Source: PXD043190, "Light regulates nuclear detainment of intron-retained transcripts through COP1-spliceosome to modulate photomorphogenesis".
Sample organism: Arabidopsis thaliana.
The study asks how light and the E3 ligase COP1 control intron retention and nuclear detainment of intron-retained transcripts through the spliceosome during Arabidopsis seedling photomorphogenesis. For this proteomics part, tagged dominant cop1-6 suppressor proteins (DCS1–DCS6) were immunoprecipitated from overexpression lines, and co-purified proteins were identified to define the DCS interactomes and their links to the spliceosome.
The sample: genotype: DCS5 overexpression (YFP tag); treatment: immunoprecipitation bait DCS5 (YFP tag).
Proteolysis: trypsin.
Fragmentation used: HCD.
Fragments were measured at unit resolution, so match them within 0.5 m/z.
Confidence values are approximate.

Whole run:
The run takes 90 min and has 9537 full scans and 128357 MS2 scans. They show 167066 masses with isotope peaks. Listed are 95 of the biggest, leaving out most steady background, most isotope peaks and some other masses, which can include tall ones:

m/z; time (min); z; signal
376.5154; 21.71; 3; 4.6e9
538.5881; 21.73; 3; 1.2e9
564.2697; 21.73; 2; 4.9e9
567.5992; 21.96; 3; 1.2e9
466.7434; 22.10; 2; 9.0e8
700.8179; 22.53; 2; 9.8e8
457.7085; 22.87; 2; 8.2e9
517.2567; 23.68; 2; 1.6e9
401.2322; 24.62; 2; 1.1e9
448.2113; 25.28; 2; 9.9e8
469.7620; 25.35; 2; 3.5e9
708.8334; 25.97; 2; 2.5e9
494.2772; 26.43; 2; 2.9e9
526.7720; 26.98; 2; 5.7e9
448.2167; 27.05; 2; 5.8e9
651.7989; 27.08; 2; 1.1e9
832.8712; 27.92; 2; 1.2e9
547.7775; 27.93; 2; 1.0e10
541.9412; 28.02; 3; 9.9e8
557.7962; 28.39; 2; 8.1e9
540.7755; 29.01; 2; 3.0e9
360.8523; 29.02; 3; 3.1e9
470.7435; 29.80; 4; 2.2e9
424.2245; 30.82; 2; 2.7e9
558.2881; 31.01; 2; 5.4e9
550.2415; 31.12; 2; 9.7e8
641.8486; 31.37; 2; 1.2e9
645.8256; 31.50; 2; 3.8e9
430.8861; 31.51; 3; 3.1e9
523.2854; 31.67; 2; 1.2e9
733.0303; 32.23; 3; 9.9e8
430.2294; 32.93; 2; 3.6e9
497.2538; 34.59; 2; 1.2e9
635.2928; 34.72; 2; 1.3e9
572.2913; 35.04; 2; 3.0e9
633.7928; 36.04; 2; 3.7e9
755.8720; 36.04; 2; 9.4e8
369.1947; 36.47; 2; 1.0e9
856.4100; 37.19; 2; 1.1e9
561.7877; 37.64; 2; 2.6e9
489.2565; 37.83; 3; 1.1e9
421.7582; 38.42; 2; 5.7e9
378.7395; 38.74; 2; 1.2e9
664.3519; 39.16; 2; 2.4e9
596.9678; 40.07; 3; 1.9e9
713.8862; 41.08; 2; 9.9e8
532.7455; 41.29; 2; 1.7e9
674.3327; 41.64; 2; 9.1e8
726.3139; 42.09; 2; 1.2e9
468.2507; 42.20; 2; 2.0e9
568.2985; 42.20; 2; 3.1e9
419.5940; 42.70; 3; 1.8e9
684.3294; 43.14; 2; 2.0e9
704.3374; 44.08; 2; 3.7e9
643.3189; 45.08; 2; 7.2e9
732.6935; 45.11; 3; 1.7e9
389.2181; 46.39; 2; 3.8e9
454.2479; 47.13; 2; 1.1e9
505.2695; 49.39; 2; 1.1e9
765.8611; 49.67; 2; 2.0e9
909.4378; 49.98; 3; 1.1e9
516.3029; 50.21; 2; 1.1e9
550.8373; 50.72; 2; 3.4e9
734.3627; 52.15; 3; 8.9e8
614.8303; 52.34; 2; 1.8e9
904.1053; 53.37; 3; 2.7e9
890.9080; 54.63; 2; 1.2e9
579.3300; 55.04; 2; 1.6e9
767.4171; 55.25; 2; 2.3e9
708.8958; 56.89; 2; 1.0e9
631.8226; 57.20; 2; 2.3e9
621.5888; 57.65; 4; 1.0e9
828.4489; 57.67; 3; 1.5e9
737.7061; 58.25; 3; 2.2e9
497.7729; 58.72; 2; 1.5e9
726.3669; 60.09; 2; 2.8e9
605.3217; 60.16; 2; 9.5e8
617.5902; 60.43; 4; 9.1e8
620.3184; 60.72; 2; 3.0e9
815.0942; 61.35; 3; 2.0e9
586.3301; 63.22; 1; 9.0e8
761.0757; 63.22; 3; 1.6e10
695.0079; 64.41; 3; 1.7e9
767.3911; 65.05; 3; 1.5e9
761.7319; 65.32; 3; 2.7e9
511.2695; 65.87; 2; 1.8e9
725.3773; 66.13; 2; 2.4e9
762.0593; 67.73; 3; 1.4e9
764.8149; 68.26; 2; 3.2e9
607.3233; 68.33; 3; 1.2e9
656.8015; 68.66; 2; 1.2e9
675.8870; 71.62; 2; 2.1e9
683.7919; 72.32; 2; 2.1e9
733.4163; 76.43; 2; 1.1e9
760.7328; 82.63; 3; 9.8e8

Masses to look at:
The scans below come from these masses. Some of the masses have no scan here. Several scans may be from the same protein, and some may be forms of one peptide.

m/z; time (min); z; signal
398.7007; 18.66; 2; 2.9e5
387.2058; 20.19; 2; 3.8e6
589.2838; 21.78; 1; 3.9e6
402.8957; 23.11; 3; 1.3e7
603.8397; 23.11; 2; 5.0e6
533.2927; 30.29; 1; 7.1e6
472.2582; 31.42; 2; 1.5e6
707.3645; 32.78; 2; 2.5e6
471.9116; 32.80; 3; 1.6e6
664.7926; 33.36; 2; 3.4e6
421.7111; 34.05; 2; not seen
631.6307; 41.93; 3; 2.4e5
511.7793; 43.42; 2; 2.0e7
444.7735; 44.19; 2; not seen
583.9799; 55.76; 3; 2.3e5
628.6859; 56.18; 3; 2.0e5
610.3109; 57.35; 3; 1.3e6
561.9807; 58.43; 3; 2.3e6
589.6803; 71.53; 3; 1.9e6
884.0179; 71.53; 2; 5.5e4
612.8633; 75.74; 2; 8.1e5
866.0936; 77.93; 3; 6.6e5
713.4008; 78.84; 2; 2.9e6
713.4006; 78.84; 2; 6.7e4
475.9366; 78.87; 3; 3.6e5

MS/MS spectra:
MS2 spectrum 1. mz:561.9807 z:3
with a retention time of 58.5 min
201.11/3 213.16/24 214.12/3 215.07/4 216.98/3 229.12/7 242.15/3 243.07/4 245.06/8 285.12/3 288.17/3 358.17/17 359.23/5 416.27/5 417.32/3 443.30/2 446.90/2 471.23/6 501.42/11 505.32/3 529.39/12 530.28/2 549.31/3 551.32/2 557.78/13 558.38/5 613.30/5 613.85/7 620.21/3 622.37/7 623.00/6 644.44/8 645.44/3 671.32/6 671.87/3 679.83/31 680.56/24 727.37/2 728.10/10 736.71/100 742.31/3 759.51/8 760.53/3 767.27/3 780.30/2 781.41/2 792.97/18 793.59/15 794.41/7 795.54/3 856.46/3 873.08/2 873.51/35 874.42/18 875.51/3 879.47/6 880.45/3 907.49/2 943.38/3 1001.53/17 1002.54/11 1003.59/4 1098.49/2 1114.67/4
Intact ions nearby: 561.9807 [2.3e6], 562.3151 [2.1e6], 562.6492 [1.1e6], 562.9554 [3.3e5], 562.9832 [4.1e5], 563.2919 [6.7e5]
Annotation: y2 +LR (288.17), y3 +Q (416.27), y4 +I (529.39), y5 +D (644.44), y6 +D (759.51), y7 +N (873.51), y8 +K (1001.53), y8²⁺ (501.42), y9 +L (1114.67), y9²⁺ (557.78), y10²⁺ +E (622.37), y11²⁺ +D (679.83), y12²⁺ +I (736.71), y13²⁺ +L (792.97), b2 +VL (213.16), y7-NH3 (856.46), y4 M+1 (530.28), y5 M+1 (645.44), y6 M+1 (760.53), y7 M+1 (874.42), y8 M+1 (1002.54)
Match: VLIDELKNDDIQLR
Posterior probability: 0.99
Also possible: none
From: Serine/threonine-protein phosphatase 2A 65 kDa regulatory subunit A beta isoform (PP2AA2, Q38950) (or a close relative)

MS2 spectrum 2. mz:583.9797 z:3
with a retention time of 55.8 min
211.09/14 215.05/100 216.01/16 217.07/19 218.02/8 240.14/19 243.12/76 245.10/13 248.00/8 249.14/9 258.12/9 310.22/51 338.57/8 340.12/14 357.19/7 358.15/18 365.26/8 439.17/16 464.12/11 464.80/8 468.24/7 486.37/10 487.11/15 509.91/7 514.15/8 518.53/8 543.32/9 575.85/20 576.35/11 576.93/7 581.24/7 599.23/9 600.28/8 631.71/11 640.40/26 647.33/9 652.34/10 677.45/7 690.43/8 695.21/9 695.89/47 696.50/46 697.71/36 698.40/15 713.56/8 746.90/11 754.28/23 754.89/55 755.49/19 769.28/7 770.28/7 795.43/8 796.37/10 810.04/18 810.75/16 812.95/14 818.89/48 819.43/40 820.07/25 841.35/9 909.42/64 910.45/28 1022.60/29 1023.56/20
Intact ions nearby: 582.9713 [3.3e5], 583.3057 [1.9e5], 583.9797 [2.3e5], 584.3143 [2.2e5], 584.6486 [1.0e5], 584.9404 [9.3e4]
Annotation: y2 +YK (310.22), y3 +E (439.17), y6 +GSI (696.50), y7 +V (795.43), y8 +N (909.42), y9 +I (1022.60), y10²⁺ +K (575.85), y11²⁺ +E (640.40), y13²⁺ +LD (754.89), y14²⁺ +E (818.89), b2 +IE (243.12), b7 (841.35), a2 (215.05), y8 M+1 (910.45), y9 M+1 (1023.56)
Match: IELDEKINVGSIEYK
Posterior probability: 0.99
Also possible: none
From: hypothetical protein (AT9943_LOCUS3214, A0A7G2E0W2)

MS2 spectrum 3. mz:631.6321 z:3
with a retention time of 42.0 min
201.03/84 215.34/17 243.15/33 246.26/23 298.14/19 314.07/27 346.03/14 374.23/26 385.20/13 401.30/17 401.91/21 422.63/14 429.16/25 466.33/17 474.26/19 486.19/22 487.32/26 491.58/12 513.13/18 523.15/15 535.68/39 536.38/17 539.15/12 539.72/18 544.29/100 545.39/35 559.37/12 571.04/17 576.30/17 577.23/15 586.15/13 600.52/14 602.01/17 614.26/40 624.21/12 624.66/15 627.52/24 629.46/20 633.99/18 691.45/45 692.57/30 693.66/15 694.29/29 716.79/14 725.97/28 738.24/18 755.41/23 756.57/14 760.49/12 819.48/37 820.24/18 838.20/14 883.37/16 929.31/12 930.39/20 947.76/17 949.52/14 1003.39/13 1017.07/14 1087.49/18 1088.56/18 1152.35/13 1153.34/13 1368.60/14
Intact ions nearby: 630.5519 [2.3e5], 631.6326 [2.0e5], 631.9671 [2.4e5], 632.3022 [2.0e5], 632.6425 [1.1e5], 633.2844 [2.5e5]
Annotation: y2 +AR (246.26), y3 +Q (374.23), y4 +L (487.32), y5 +G (544.29), y6 +M(+15.99) (691.45), y7 +Q (819.48), y10²⁺ +GM(+15.99)Q (576.30), y13²⁺ +GEI (725.97), b2 +AE (201.03), b3 +I (314.07), b6 +EGE (629.46), b11²⁺ (602.01), b14²⁺ +M(+15.99)GL (760.49), y5 M+1 (545.39)
Match: AEIEGEIGM(+15.99)QQM(+15.99)GLQAR
Posterior probability: 0.99
Also possible: none
From: DNA repair protein recA homolog 1, chloroplastic (RECA, Q39199)

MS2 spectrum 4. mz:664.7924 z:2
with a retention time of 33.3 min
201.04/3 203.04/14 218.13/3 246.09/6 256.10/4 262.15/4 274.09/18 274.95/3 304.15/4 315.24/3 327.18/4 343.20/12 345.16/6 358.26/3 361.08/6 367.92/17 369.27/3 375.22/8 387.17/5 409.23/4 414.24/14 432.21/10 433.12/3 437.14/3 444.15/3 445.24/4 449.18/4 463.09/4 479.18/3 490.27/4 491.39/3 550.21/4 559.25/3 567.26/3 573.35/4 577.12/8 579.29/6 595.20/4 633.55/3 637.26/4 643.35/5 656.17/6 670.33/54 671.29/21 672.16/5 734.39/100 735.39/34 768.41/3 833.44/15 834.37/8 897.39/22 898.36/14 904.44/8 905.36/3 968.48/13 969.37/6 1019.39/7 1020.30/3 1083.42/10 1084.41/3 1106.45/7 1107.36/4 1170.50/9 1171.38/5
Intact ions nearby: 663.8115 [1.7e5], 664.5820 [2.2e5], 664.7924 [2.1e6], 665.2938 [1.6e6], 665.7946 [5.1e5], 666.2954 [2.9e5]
Annotation: y2 +SR (262.15), y3 +I (375.22), y4 +D (490.27), y5 +M(+15.99) (637.26), y6 +P (734.39), y6²⁺ (367.92), y7 +Y (897.39), y7²⁺ (449.18), y8 +A (968.48), y9 +D (1083.42), y10 +S (1170.50), b3 +SAS (246.09), b4 +D (361.08), b5 +A (432.21), b6 +Y (595.20), y3-NH3 (358.26), b4-H2O (343.20), b5-H2O (414.24), b6-H2O (577.12), a3 (218.13), a6 (567.26), b5 M+1 (433.12), y6 M+1 (735.39), y7 M+1 (898.36), y8 M+1 (969.37), y9 M+1 (1084.41), y10 M+1 (1171.38)
Match: SASDAYPM(+15.99)DISR
Posterior probability: 0.99
Also possible: none
From: GDSL esterase/lipase At1g29670 (At1g29670, Q9C7N4)

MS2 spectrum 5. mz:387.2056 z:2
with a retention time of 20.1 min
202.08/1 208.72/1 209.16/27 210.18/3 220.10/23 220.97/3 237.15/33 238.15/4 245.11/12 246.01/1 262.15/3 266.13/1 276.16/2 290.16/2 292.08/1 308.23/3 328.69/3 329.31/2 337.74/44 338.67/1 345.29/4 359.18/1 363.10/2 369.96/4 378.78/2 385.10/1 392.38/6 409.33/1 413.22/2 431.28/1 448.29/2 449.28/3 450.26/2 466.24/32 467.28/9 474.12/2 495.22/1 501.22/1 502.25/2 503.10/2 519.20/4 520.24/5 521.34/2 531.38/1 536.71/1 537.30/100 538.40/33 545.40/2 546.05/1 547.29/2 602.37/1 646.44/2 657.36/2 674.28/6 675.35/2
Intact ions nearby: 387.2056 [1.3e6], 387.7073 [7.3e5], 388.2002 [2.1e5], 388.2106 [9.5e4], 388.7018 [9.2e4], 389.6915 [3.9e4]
Annotation: y2 +SR (262.15), y4 +GF (466.24), y5 +A (537.30), y6 +H (674.28), y6²⁺ (337.74), b2 +VH (237.15), b3 +A (308.23), y2-NH3 (245.11), y4-H2O (448.29), y4-NH3 (449.28), y5-H2O (519.20), y5-NH3 (520.24), b2-NH3 (220.10), a2 (209.16), y4 M+1 (467.28), y5-NH3 M+1 (521.34), y5 M+1 (538.40), y6 M+1 (675.35)
Match: VHAGFSR
Posterior probability: 0.99
Also possible: none
From: hypothetical protein (AT9943_LOCUS3214, A0A7G2E0W2)

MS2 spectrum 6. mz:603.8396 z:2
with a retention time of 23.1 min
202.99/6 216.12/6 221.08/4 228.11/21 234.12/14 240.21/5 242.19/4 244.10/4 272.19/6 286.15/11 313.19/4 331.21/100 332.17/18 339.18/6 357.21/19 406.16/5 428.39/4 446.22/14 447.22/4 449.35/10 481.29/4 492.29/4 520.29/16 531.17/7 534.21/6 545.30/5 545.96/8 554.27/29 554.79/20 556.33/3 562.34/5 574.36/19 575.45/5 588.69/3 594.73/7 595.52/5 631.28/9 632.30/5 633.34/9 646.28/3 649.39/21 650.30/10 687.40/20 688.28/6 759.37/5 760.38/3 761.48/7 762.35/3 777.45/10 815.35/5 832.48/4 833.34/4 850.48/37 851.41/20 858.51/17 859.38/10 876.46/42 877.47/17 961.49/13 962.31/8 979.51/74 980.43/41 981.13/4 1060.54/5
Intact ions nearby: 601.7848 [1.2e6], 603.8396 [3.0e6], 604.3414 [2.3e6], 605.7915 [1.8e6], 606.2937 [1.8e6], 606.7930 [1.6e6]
Annotation: y2 +SK (234.12), y3 +P (331.21), y4 +D (446.22), y5 +K (574.36), y6 +L (687.40), y7 +Y (850.48), y8 +E (979.51), y9²⁺ +K (554.27), b2 +VK (228.11), b3 +E (357.21), b4 +Y (520.29), b5 +L (633.34), b6 +K (761.48), b7 +D (876.46), b9 +PS (1060.54), y2-H2O (216.12), y3-H2O (313.19), y5-H2O (556.33), y7-H2O (832.48), y7-NH3 (833.34), y8-H2O (961.49), b3-H2O (339.18), b7-H2O (858.51), a4 (492.29), y4 M+1 (447.22), y5 M+1 (575.45), y6 M+1 (688.28), b6 M+1 (762.35), y7 M+1 (851.41), b7-H2O M+1 (859.38), b7 M+1 (877.47), y8-H2O M+1 (962.31), y8 M+1 (980.43)
Match: VKEYLKDPSK
Posterior probability: 0.99
Also possible: none
From: Large ribosomal subunit protein uL10y (RPP0B, Q42112)

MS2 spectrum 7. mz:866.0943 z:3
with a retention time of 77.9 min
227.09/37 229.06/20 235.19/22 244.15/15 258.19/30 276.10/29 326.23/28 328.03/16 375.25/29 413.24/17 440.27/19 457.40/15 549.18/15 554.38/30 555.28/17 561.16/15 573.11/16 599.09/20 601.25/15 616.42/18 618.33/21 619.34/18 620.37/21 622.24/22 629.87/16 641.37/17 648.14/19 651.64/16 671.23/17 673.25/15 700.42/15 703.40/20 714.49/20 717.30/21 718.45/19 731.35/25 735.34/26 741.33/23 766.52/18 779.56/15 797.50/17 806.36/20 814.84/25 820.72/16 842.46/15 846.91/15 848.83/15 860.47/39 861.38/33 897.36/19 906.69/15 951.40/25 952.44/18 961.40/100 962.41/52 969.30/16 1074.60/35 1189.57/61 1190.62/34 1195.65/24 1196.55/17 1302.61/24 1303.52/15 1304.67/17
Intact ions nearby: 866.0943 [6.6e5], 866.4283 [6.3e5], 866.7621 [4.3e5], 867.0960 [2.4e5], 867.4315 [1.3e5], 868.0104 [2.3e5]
Annotation: y2 +EK (276.10), y3 +V (375.25), y5 +QL (616.42), y6 +D (731.35), y7 +E (860.47), y8 +T (961.40), y9 +L (1074.60), y10 +D (1189.57), y11 +L (1302.61), b5 (549.18), b7 +SV (735.34), b11 (1195.65), b12²⁺ +V (648.14), y2-H2O (258.19), y7-H2O (842.46), b6-H2O (618.33), b7-H2O (717.30), b9-H2O (951.40), a2 (235.19), y8 M+1 (962.41), y10 M+1 (1190.62), b11 M+1 (1196.55), y11 M+1 (1303.52)
Match: VYDNGSVFSPEVLDLTEDQLVEK
Posterior probability: 0.99
Also possible: none
From: Large ribosomal subunit protein uL10y (RPP0B, Q42112) (or a close relative)

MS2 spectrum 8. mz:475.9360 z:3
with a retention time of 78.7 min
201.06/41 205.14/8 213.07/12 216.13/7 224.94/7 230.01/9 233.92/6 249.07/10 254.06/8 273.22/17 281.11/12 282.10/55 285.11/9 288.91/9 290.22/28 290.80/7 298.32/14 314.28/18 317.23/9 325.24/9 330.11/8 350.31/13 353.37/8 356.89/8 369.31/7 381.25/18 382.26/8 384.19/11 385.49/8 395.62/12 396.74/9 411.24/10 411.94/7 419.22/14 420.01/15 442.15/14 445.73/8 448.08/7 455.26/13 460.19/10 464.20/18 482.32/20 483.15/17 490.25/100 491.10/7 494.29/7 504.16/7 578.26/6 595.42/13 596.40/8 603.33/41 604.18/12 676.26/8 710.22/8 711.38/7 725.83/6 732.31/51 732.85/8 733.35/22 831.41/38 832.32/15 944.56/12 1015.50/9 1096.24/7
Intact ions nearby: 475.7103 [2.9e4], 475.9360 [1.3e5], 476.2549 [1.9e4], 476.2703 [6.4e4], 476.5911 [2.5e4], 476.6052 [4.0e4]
Annotation: y2 +DR (290.22), y3 +E (419.22), y4 +A (490.25), y5 +L (603.33), y6 +E (732.31), y7 +V (831.41), y8 +I (944.56), y9 +A (1015.50), b2 +SL (201.06), b3 +L (314.28), b4 +P (411.24), b5 +A (482.32), b6 +I (595.42), b6²⁺ (298.32), y4 M+1 (491.10), y5 M+1 (604.18), y7 M+1 (832.32)
Match: SLLPAIVELAEDR
Posterior probability: 0.99
Also possible: none
From: Serine/threonine-protein phosphatase 2A 65 kDa regulatory subunit A beta isoform (PP2AA2, Q38950) (or a close relative)

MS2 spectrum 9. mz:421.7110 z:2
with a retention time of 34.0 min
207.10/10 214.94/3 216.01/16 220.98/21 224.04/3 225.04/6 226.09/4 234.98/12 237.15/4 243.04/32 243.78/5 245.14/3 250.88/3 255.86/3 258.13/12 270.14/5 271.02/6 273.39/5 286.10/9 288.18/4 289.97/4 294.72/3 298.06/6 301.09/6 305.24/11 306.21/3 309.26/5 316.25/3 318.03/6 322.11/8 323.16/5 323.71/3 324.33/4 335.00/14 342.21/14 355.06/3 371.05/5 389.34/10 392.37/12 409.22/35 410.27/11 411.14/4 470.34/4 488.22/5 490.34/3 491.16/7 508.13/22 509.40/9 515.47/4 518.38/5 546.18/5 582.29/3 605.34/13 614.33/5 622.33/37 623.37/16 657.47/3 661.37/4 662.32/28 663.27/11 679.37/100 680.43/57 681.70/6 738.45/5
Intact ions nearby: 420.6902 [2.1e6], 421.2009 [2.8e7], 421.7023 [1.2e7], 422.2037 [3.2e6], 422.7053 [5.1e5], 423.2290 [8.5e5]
Annotation: y2 +FR (322.11), y3 +S (409.22), y4 +V (508.13), y5 +N (622.33), y6 +G (679.37), b2 +YG (220.98), b3 +N (335.00), y4-NH3 (491.16), y6-H2O (661.37), y6-NH3 (662.32), b3-NH3 (318.03), y3 M+1 (410.27), y5 M+1 (623.37), y6-NH3 M+1 (663.27), y6 M+1 (680.43)
Match: YGNVSFR
Posterior probability: 0.99
Also possible: none
From: Serine/threonine-protein phosphatase 2A activator (AN1_LOCUS17486, A0A654FMJ8)

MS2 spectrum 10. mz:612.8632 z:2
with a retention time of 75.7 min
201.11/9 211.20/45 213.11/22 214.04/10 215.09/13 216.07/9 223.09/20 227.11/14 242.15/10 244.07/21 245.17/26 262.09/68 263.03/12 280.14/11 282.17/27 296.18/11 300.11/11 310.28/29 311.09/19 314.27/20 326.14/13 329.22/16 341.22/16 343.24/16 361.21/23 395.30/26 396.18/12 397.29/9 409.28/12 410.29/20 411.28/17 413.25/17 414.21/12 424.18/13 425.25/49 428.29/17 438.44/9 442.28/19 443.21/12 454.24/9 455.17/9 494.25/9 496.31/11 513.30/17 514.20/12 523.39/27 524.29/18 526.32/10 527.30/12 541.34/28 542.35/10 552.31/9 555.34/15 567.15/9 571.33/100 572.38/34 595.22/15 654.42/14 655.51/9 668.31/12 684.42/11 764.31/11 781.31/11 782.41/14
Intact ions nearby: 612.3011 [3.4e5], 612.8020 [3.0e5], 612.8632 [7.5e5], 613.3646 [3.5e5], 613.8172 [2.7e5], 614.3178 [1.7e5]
Annotation: y2 +DQ (262.09), y3 +V (361.21), y5 +PI (571.33), y6 +I (684.42), b2 +VL (213.11), b3 +Q (341.22), b4 +S (428.29), b5 +L (541.34), b6 +I (654.42), y2-H2O (244.07), b4-H2O (410.29), b5 M+1 (542.35), y5 M+1 (572.38)
Match: VLQSLIPIVDQ
Posterior probability: 0.99
Also possible: none
From: Serine/threonine-protein phosphatase 2A 65 kDa regulatory subunit A beta isoform (PP2AA2, Q38950)

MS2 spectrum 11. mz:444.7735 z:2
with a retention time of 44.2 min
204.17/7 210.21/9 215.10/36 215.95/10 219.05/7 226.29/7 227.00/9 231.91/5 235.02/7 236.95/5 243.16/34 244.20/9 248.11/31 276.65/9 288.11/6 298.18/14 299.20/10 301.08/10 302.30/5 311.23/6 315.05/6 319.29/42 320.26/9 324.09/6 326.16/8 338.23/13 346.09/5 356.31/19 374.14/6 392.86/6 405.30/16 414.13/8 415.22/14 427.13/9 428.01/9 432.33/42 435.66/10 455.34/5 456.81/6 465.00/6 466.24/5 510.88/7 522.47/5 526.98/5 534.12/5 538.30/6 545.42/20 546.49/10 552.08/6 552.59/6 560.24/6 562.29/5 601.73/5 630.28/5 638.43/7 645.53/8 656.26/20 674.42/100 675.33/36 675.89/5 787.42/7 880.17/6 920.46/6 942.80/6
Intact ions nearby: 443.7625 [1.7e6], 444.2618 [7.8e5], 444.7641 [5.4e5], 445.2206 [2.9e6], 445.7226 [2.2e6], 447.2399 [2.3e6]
Annotation: y2 +TK (248.11), y3 +A (319.29), y4 +I (432.33), y5 +L (545.42), y6 +E (674.42), y7 +I (787.42), b2 +TI (215.10), y4-NH3 (415.22), b3-H2O (326.16), prec-H2O²⁺ (435.66), y6 M+1 (675.33)
Match: TIELIATK
Posterior probability: 0.99
Also possible: none
From: Protein WEAK CHLOROPLAST MOVEMENT UNDER BLUE LIGHT 1 (WEB1, O48724) (or a close relative)

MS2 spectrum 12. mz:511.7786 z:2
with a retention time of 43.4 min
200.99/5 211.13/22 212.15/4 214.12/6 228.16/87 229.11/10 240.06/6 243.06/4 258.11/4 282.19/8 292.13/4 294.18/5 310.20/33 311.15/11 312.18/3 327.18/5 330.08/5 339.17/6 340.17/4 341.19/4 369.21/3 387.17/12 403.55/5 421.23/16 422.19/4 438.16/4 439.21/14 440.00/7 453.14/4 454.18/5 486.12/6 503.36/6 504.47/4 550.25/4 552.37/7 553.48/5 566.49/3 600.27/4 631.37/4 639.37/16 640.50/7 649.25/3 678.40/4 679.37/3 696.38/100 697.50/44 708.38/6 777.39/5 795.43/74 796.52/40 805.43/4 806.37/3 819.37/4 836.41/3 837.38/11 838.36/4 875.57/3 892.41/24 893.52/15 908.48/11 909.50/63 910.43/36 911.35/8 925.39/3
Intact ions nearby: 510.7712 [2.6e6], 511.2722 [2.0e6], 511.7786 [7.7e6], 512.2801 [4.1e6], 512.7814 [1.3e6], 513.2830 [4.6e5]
Compared with scan 2, this peptide measures about 727.37 Da lighter. Shared peaks include scan 2's y2, y3, y6, y7 and y8.
Annotation: y2 +YK (310.20), y3 +E (439.21), y4 +I (552.37), y5 +S (639.37), y6 +G (696.38), y7 +V (795.43), y8 +N (909.50), b2 +IN (228.16), b3 +V (327.18), y3-H2O (421.23), y6-H2O (678.40), y7-H2O (777.39), y8-NH3 (892.41), b2-NH3 (211.13), b5-NH3 (454.18), y5 M+1 (640.50), y6 M+1 (697.50), y7 M+1 (796.52), y8-NH3 M+1 (893.52), y8 M+1 (910.43)
Match: INVGSIEYK
Posterior probability: 0.99
Also possible: none
From: hypothetical protein (AT9943_LOCUS3214, A0A7G2E0W2)

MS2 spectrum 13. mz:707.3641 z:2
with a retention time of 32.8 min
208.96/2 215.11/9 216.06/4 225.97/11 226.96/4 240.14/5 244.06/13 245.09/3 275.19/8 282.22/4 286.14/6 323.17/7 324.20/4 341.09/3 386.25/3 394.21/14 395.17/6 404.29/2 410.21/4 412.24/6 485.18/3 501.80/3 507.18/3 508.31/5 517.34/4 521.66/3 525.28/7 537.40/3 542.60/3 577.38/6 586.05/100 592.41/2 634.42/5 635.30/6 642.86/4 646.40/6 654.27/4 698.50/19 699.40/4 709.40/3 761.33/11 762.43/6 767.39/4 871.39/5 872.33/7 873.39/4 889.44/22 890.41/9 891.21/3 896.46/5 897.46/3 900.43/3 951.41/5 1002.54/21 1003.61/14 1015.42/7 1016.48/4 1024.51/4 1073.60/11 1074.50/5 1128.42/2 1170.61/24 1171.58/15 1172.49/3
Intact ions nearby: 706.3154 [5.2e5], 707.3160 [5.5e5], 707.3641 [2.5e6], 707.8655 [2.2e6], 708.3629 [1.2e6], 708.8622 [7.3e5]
Annotation: y2 +KK (275.19), y3 +E (404.29), y4 +I (517.34), y5 +E (646.40), y6 +D (761.33), y7 +Q (889.44), y8 +L (1002.54), y8²⁺ (501.80), y9 +A (1073.60), y9²⁺ (537.40), y10 +P (1170.61), y10²⁺ (586.05), y11²⁺ +N (642.86), b2 +EN (244.06), b3 +P (341.09), b4 +A (412.24), b5 +L (525.28), y3-H2O (386.25), y7-H2O (871.39), b2-H2O (225.97), b3-H2O (323.17), b4-H2O (394.21), b5-H2O (507.18), b5-NH3 (508.31), b6-H2O (635.30), prec-H2O²⁺ (698.50), y6 M+1 (762.43), y7 M+1 (890.41), y8 M+1 (1003.61), y9 M+1 (1074.50), y10 M+1 (1171.58)
Match: ENPALQDEIEKK
Posterior probability: 0.99
Also possible: none
From: DNA repair protein recA homolog 1, chloroplastic (RECA, Q39199)

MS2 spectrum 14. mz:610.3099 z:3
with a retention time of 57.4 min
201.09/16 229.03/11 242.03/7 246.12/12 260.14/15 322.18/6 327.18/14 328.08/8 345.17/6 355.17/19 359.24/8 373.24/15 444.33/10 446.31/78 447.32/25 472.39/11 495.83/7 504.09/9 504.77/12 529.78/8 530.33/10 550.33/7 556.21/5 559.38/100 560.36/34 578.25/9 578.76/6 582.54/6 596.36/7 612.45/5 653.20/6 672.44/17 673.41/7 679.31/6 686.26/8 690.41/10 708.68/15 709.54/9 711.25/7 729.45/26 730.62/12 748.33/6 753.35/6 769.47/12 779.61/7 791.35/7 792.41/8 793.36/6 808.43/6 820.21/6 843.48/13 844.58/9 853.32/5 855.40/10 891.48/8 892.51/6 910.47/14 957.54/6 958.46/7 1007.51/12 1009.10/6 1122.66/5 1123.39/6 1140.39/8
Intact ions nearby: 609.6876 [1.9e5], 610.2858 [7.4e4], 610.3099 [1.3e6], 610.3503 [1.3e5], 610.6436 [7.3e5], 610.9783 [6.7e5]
Annotation: y2 +AR (246.12), y3 +I (359.24), y4 +S (446.31), y5 +I (559.38), y6 +L (672.44), y7 +G (729.45), y8 +N (843.48), y9 +N (957.54), y13²⁺ (679.31), b3 +GDS (260.14), b4 +L (373.24), b5 +V (472.39), b16²⁺ (792.41), b3-H2O (242.03), b4-H2O (355.17), b9-NH3 (855.40), a4 (345.17), y4 M+1 (447.32), y5 M+1 (560.36), y6 M+1 (673.41), y7 M+1 (730.62), y8 M+1 (844.58)
Match: GDSLVDNGNNNGLISIAR
Posterior probability: 0.99
Also possible: none
From: GDSL esterase/lipase At1g29670 (At1g29670, Q9C7N4)

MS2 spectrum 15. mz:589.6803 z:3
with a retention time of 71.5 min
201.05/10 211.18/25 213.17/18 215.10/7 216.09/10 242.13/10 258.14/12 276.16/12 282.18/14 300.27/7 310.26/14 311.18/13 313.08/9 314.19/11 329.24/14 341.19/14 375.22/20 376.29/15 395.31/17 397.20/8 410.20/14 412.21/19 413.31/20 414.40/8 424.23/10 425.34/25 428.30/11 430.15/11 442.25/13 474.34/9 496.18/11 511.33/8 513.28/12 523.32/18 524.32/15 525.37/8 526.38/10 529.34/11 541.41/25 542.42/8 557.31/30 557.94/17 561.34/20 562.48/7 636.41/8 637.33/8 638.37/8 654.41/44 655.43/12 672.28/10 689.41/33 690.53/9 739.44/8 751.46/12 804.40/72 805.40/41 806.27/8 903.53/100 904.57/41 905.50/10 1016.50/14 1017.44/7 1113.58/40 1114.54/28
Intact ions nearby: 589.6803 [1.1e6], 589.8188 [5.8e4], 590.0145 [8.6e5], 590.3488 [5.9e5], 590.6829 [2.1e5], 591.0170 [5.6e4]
Against scan 10, the neutral mass is about 542.31 Da heavier. The peaks in common include that scan's b2, b3, b4, b5 and b6. Shifted by that mass: scan 10's y2 to 804.40 (y7 here), y3 to 903.53 (y8 here), y5 to 1113.58 (y10 here).
Annotation: y2 +EK (276.16), y3 +V (375.22), y4 +V (474.34), y5 +S (561.34), y6 +Q (689.41), y7 +D (804.40), y8 +V (903.53), y9 +I (1016.50), y10 +P (1113.58), y10²⁺ (557.31), b2 +VL (213.17), b3 +Q (341.19), b4 +S (428.30), b5 +L (541.41), b6 +I (654.41), b7 +P (751.46), y2-H2O (258.14), b4-H2O (410.20), b5-H2O (523.32), b6-H2O (636.41), b6-NH3 (637.33), b5 M+1 (542.42), y5 M+1 (562.48), b6 M+1 (655.43), y6 M+1 (690.53), y7 M+1 (805.40), y8 M+1 (904.57), y9 M+1 (1017.44), y10 M+1 (1114.54)
Match: VLQSLIPIVDQSVVEK
Posterior probability: 0.99
Also possible: none
From: Serine/threonine-protein phosphatase 2A 65 kDa regulatory subunit A beta isoform (PP2AA2, Q38950)

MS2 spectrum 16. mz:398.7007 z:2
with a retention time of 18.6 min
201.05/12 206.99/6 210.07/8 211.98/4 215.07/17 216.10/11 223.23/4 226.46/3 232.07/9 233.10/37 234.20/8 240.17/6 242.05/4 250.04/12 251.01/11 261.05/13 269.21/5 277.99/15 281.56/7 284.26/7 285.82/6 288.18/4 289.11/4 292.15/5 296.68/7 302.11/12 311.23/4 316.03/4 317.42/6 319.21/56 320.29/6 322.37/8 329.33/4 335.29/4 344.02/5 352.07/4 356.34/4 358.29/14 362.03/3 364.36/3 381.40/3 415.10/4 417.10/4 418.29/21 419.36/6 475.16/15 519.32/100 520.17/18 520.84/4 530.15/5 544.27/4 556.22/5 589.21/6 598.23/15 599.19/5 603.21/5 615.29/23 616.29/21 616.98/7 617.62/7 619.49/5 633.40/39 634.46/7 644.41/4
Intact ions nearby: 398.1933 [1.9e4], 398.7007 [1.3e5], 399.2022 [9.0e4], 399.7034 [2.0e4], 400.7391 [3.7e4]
Annotation: y2 +GR (232.07), y3 +S (319.21), y4 +V (418.29), y5 +T (519.32), y6 +N (633.40), y2-NH3 (215.07), y3-NH3 (302.11), b2-NH3 (261.05), a2 (250.04), y4 M+1 (419.36), y5 M+1 (520.17), y6 M+1 (634.46)
Match: YNTVSGR
Posterior probability: 0.98
Also possible: none
From: GDSL esterase/lipase At1g29670 (At1g29670, Q9C7N4)

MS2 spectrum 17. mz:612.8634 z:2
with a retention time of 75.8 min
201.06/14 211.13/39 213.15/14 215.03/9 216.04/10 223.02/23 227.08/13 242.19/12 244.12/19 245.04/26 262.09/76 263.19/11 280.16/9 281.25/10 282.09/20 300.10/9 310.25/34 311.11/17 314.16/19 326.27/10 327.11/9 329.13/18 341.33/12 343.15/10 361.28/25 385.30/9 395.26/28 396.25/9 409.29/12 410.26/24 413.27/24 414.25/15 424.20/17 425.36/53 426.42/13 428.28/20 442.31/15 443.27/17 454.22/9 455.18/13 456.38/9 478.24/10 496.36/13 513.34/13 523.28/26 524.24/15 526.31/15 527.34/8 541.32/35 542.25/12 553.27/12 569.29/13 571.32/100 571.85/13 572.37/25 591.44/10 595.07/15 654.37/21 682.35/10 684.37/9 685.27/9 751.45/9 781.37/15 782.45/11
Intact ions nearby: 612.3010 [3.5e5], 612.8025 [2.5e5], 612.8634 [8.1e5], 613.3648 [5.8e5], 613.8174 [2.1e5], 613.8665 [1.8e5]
Same precursor as scan 10 and at about the same time. The peaks in common include that scan's b3, b4, b5, b6, y2, y3, y5 and y6.
Annotation: y2 +DQ (262.09), y3 +V (361.28), y5 +PI (571.32), y6 +I (684.37), b2 +VL (213.15), b3 +Q (341.33), b4 +S (428.28), b5 +L (541.32), b6 +I (654.37), b7 +P (751.45), y2-H2O (244.12), y2-NH3 (245.04), y3-H2O (343.15), y5-H2O (553.27), b4-H2O (410.26), b5-H2O (523.28), b5 M+1 (542.25)
Match: VLQSLIPIVDQ
Posterior probability: 0.99
Also possible: none
From: Serine/threonine-protein phosphatase 2A 65 kDa regulatory subunit A beta isoform (PP2AA2, Q38950)

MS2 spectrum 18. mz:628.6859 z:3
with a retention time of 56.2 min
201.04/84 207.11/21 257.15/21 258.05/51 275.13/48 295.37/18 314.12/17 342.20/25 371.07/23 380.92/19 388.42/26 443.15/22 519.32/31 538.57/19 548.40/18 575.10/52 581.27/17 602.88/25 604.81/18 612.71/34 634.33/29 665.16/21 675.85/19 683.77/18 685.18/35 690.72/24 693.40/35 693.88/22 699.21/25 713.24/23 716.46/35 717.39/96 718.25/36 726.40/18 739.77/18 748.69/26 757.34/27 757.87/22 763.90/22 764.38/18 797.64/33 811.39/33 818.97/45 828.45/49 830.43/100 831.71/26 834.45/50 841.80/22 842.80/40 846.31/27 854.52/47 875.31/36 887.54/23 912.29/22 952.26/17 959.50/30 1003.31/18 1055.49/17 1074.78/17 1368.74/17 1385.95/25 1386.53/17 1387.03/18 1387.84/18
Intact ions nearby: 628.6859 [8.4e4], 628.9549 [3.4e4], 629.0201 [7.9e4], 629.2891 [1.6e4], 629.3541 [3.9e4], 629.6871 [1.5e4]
Annotation: y2 +QK (275.13), y6 (717.39), y7 +L (830.43), y12²⁺ (693.40), y13²⁺ +K (757.34), y15²⁺ +GL (842.80), b2 +SL (201.04), b3 +G (258.05), b7²⁺ (342.20), b8 +Q (811.39), y2-H2O (257.15), y9-H2O (1055.49), y6 M+1 (718.25)
Match: SLGLKPSQDQLDTLIQK
Posterior probability: 0.99
Also possible: none
From: Probable calcium-binding protein CML18 (CML18, Q9M8U1)

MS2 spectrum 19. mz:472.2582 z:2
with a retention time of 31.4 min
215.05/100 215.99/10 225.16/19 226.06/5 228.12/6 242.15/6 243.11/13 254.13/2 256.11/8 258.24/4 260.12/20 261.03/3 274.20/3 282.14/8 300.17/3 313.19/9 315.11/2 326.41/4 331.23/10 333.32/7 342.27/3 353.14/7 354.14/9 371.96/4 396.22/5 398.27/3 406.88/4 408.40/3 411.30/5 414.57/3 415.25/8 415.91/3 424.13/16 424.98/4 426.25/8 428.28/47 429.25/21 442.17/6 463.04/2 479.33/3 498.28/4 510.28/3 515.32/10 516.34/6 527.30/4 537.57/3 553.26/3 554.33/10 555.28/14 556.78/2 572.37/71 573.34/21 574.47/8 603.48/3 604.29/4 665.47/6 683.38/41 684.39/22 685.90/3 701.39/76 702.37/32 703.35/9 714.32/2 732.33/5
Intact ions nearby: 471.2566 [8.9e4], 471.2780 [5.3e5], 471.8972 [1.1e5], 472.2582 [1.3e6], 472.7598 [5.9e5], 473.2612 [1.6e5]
Annotation: y2 +LK (260.12), y3 +A (331.23), y4 +P (428.28), y5 +S (515.32), y6 +G (572.37), y7 +E (701.39), b2 +EI (243.11), y2-H2O (242.15), y3-H2O (313.19), y6-H2O (554.33), y6-NH3 (555.28), b2-H2O (225.16), b3-H2O (354.14), a2 (215.05), y6 M+1 (573.34), y7 M+1 (702.37)
Match: EIEGSPALK
Posterior probability: 0.99
Also possible: none
From: Pleckstrin homology (PH) domain-containing protein (DL4605C, F4JNE2)

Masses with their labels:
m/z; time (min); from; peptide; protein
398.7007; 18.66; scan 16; YNTVSGR; At1g29670
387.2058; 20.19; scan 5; VHAGFSR; hypothetical protein (A0A7G2E0W2)
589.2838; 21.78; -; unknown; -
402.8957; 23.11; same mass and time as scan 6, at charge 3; VKEYLKDPSK; RPP0B
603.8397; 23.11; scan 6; VKEYLKDPSK; RPP0B
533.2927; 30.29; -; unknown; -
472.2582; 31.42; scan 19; EIEGSPALK; Pleckstrin homology (PH) domain-containing protein (F4JNE2)
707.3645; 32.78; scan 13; ENPALQDEIEKK; RECA
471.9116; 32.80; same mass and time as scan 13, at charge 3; ENPALQDEIEKK; RECA
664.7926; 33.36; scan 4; SASDAYPM(+15.99)DISR; At1g29670
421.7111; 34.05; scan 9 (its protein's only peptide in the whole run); YGNVSFR; Serine/threonine-protein phosphatase 2A activator (A0A654FMJ8) (rests on one peptide)
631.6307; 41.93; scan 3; AEIEGEIGM(+15.99)QQM(+15.99)GLQAR; RECA
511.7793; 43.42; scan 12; INVGSIEYK; hypothetical protein (A0A7G2E0W2)
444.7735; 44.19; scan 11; TIELIATK; WEB1 (or a close relative)
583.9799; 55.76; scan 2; IELDEKINVGSIEYK; hypothetical protein (A0A7G2E0W2)
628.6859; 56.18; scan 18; SLGLKPSQDQLDTLIQK; CML18
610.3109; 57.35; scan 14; GDSLVDNGNNNGLISIAR; At1g29670
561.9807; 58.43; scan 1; VLIDELKNDDIQLR; PP2AA2 (or a close relative)
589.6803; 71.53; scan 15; VLQSLIPIVDQSVVEK; PP2AA2
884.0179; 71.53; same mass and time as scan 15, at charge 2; VLQSLIPIVDQSVVEK; PP2AA2
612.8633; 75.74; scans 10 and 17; VLQSLIPIVDQ; PP2AA2
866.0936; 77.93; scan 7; VYDNGSVFSPEVLDLTEDQLVEK; RPP0B (or a close relative)
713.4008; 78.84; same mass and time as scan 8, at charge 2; SLLPAIVELAEDR; PP2AA2 (or a close relative)
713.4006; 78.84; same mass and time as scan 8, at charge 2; SLLPAIVELAEDR; PP2AA2 (or a close relative)
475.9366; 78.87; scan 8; SLLPAIVELAEDR; PP2AA2 (or a close relative)

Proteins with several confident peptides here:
- Scans 1, 8, 10, 15 and 17: 4 peptides of Serine/threonine-protein phosphatase 2A 65 kDa regulatory subunit A beta isoform (PP2AA2, Q38950). These scans cover residues 13-26, 397-409 and 537-552 of its 587 residues. 2 of the peptides could also come from a close relative.
- Scans 2, 5 and 12: 3 peptides of hypothetical protein (AT9943_LOCUS3214, A0A7G2E0W2). These scans cover residues 130-144 and 274-280 of its 516 residues.
- Scans 3 and 13: 2 peptides of DNA repair protein recA homolog 1, chloroplastic (RECA, Q39199). These scans cover residues 229-245 and 389-400 of its 439 residues.
- Scans 4, 14 and 16: 3 peptides of GDSL esterase/lipase At1g29670 (At1g29670, Q9C7N4). These scans cover residues 37-54, 94-100 and 348-359 of its 363 residues.
- Scans 6 and 7: 2 peptides of Large ribosomal subunit protein uL10y (RPP0B, Q42112). These scans cover residues 194-216 and 267-276 of its 320 residues. 1 of the peptides could also come from a close relative.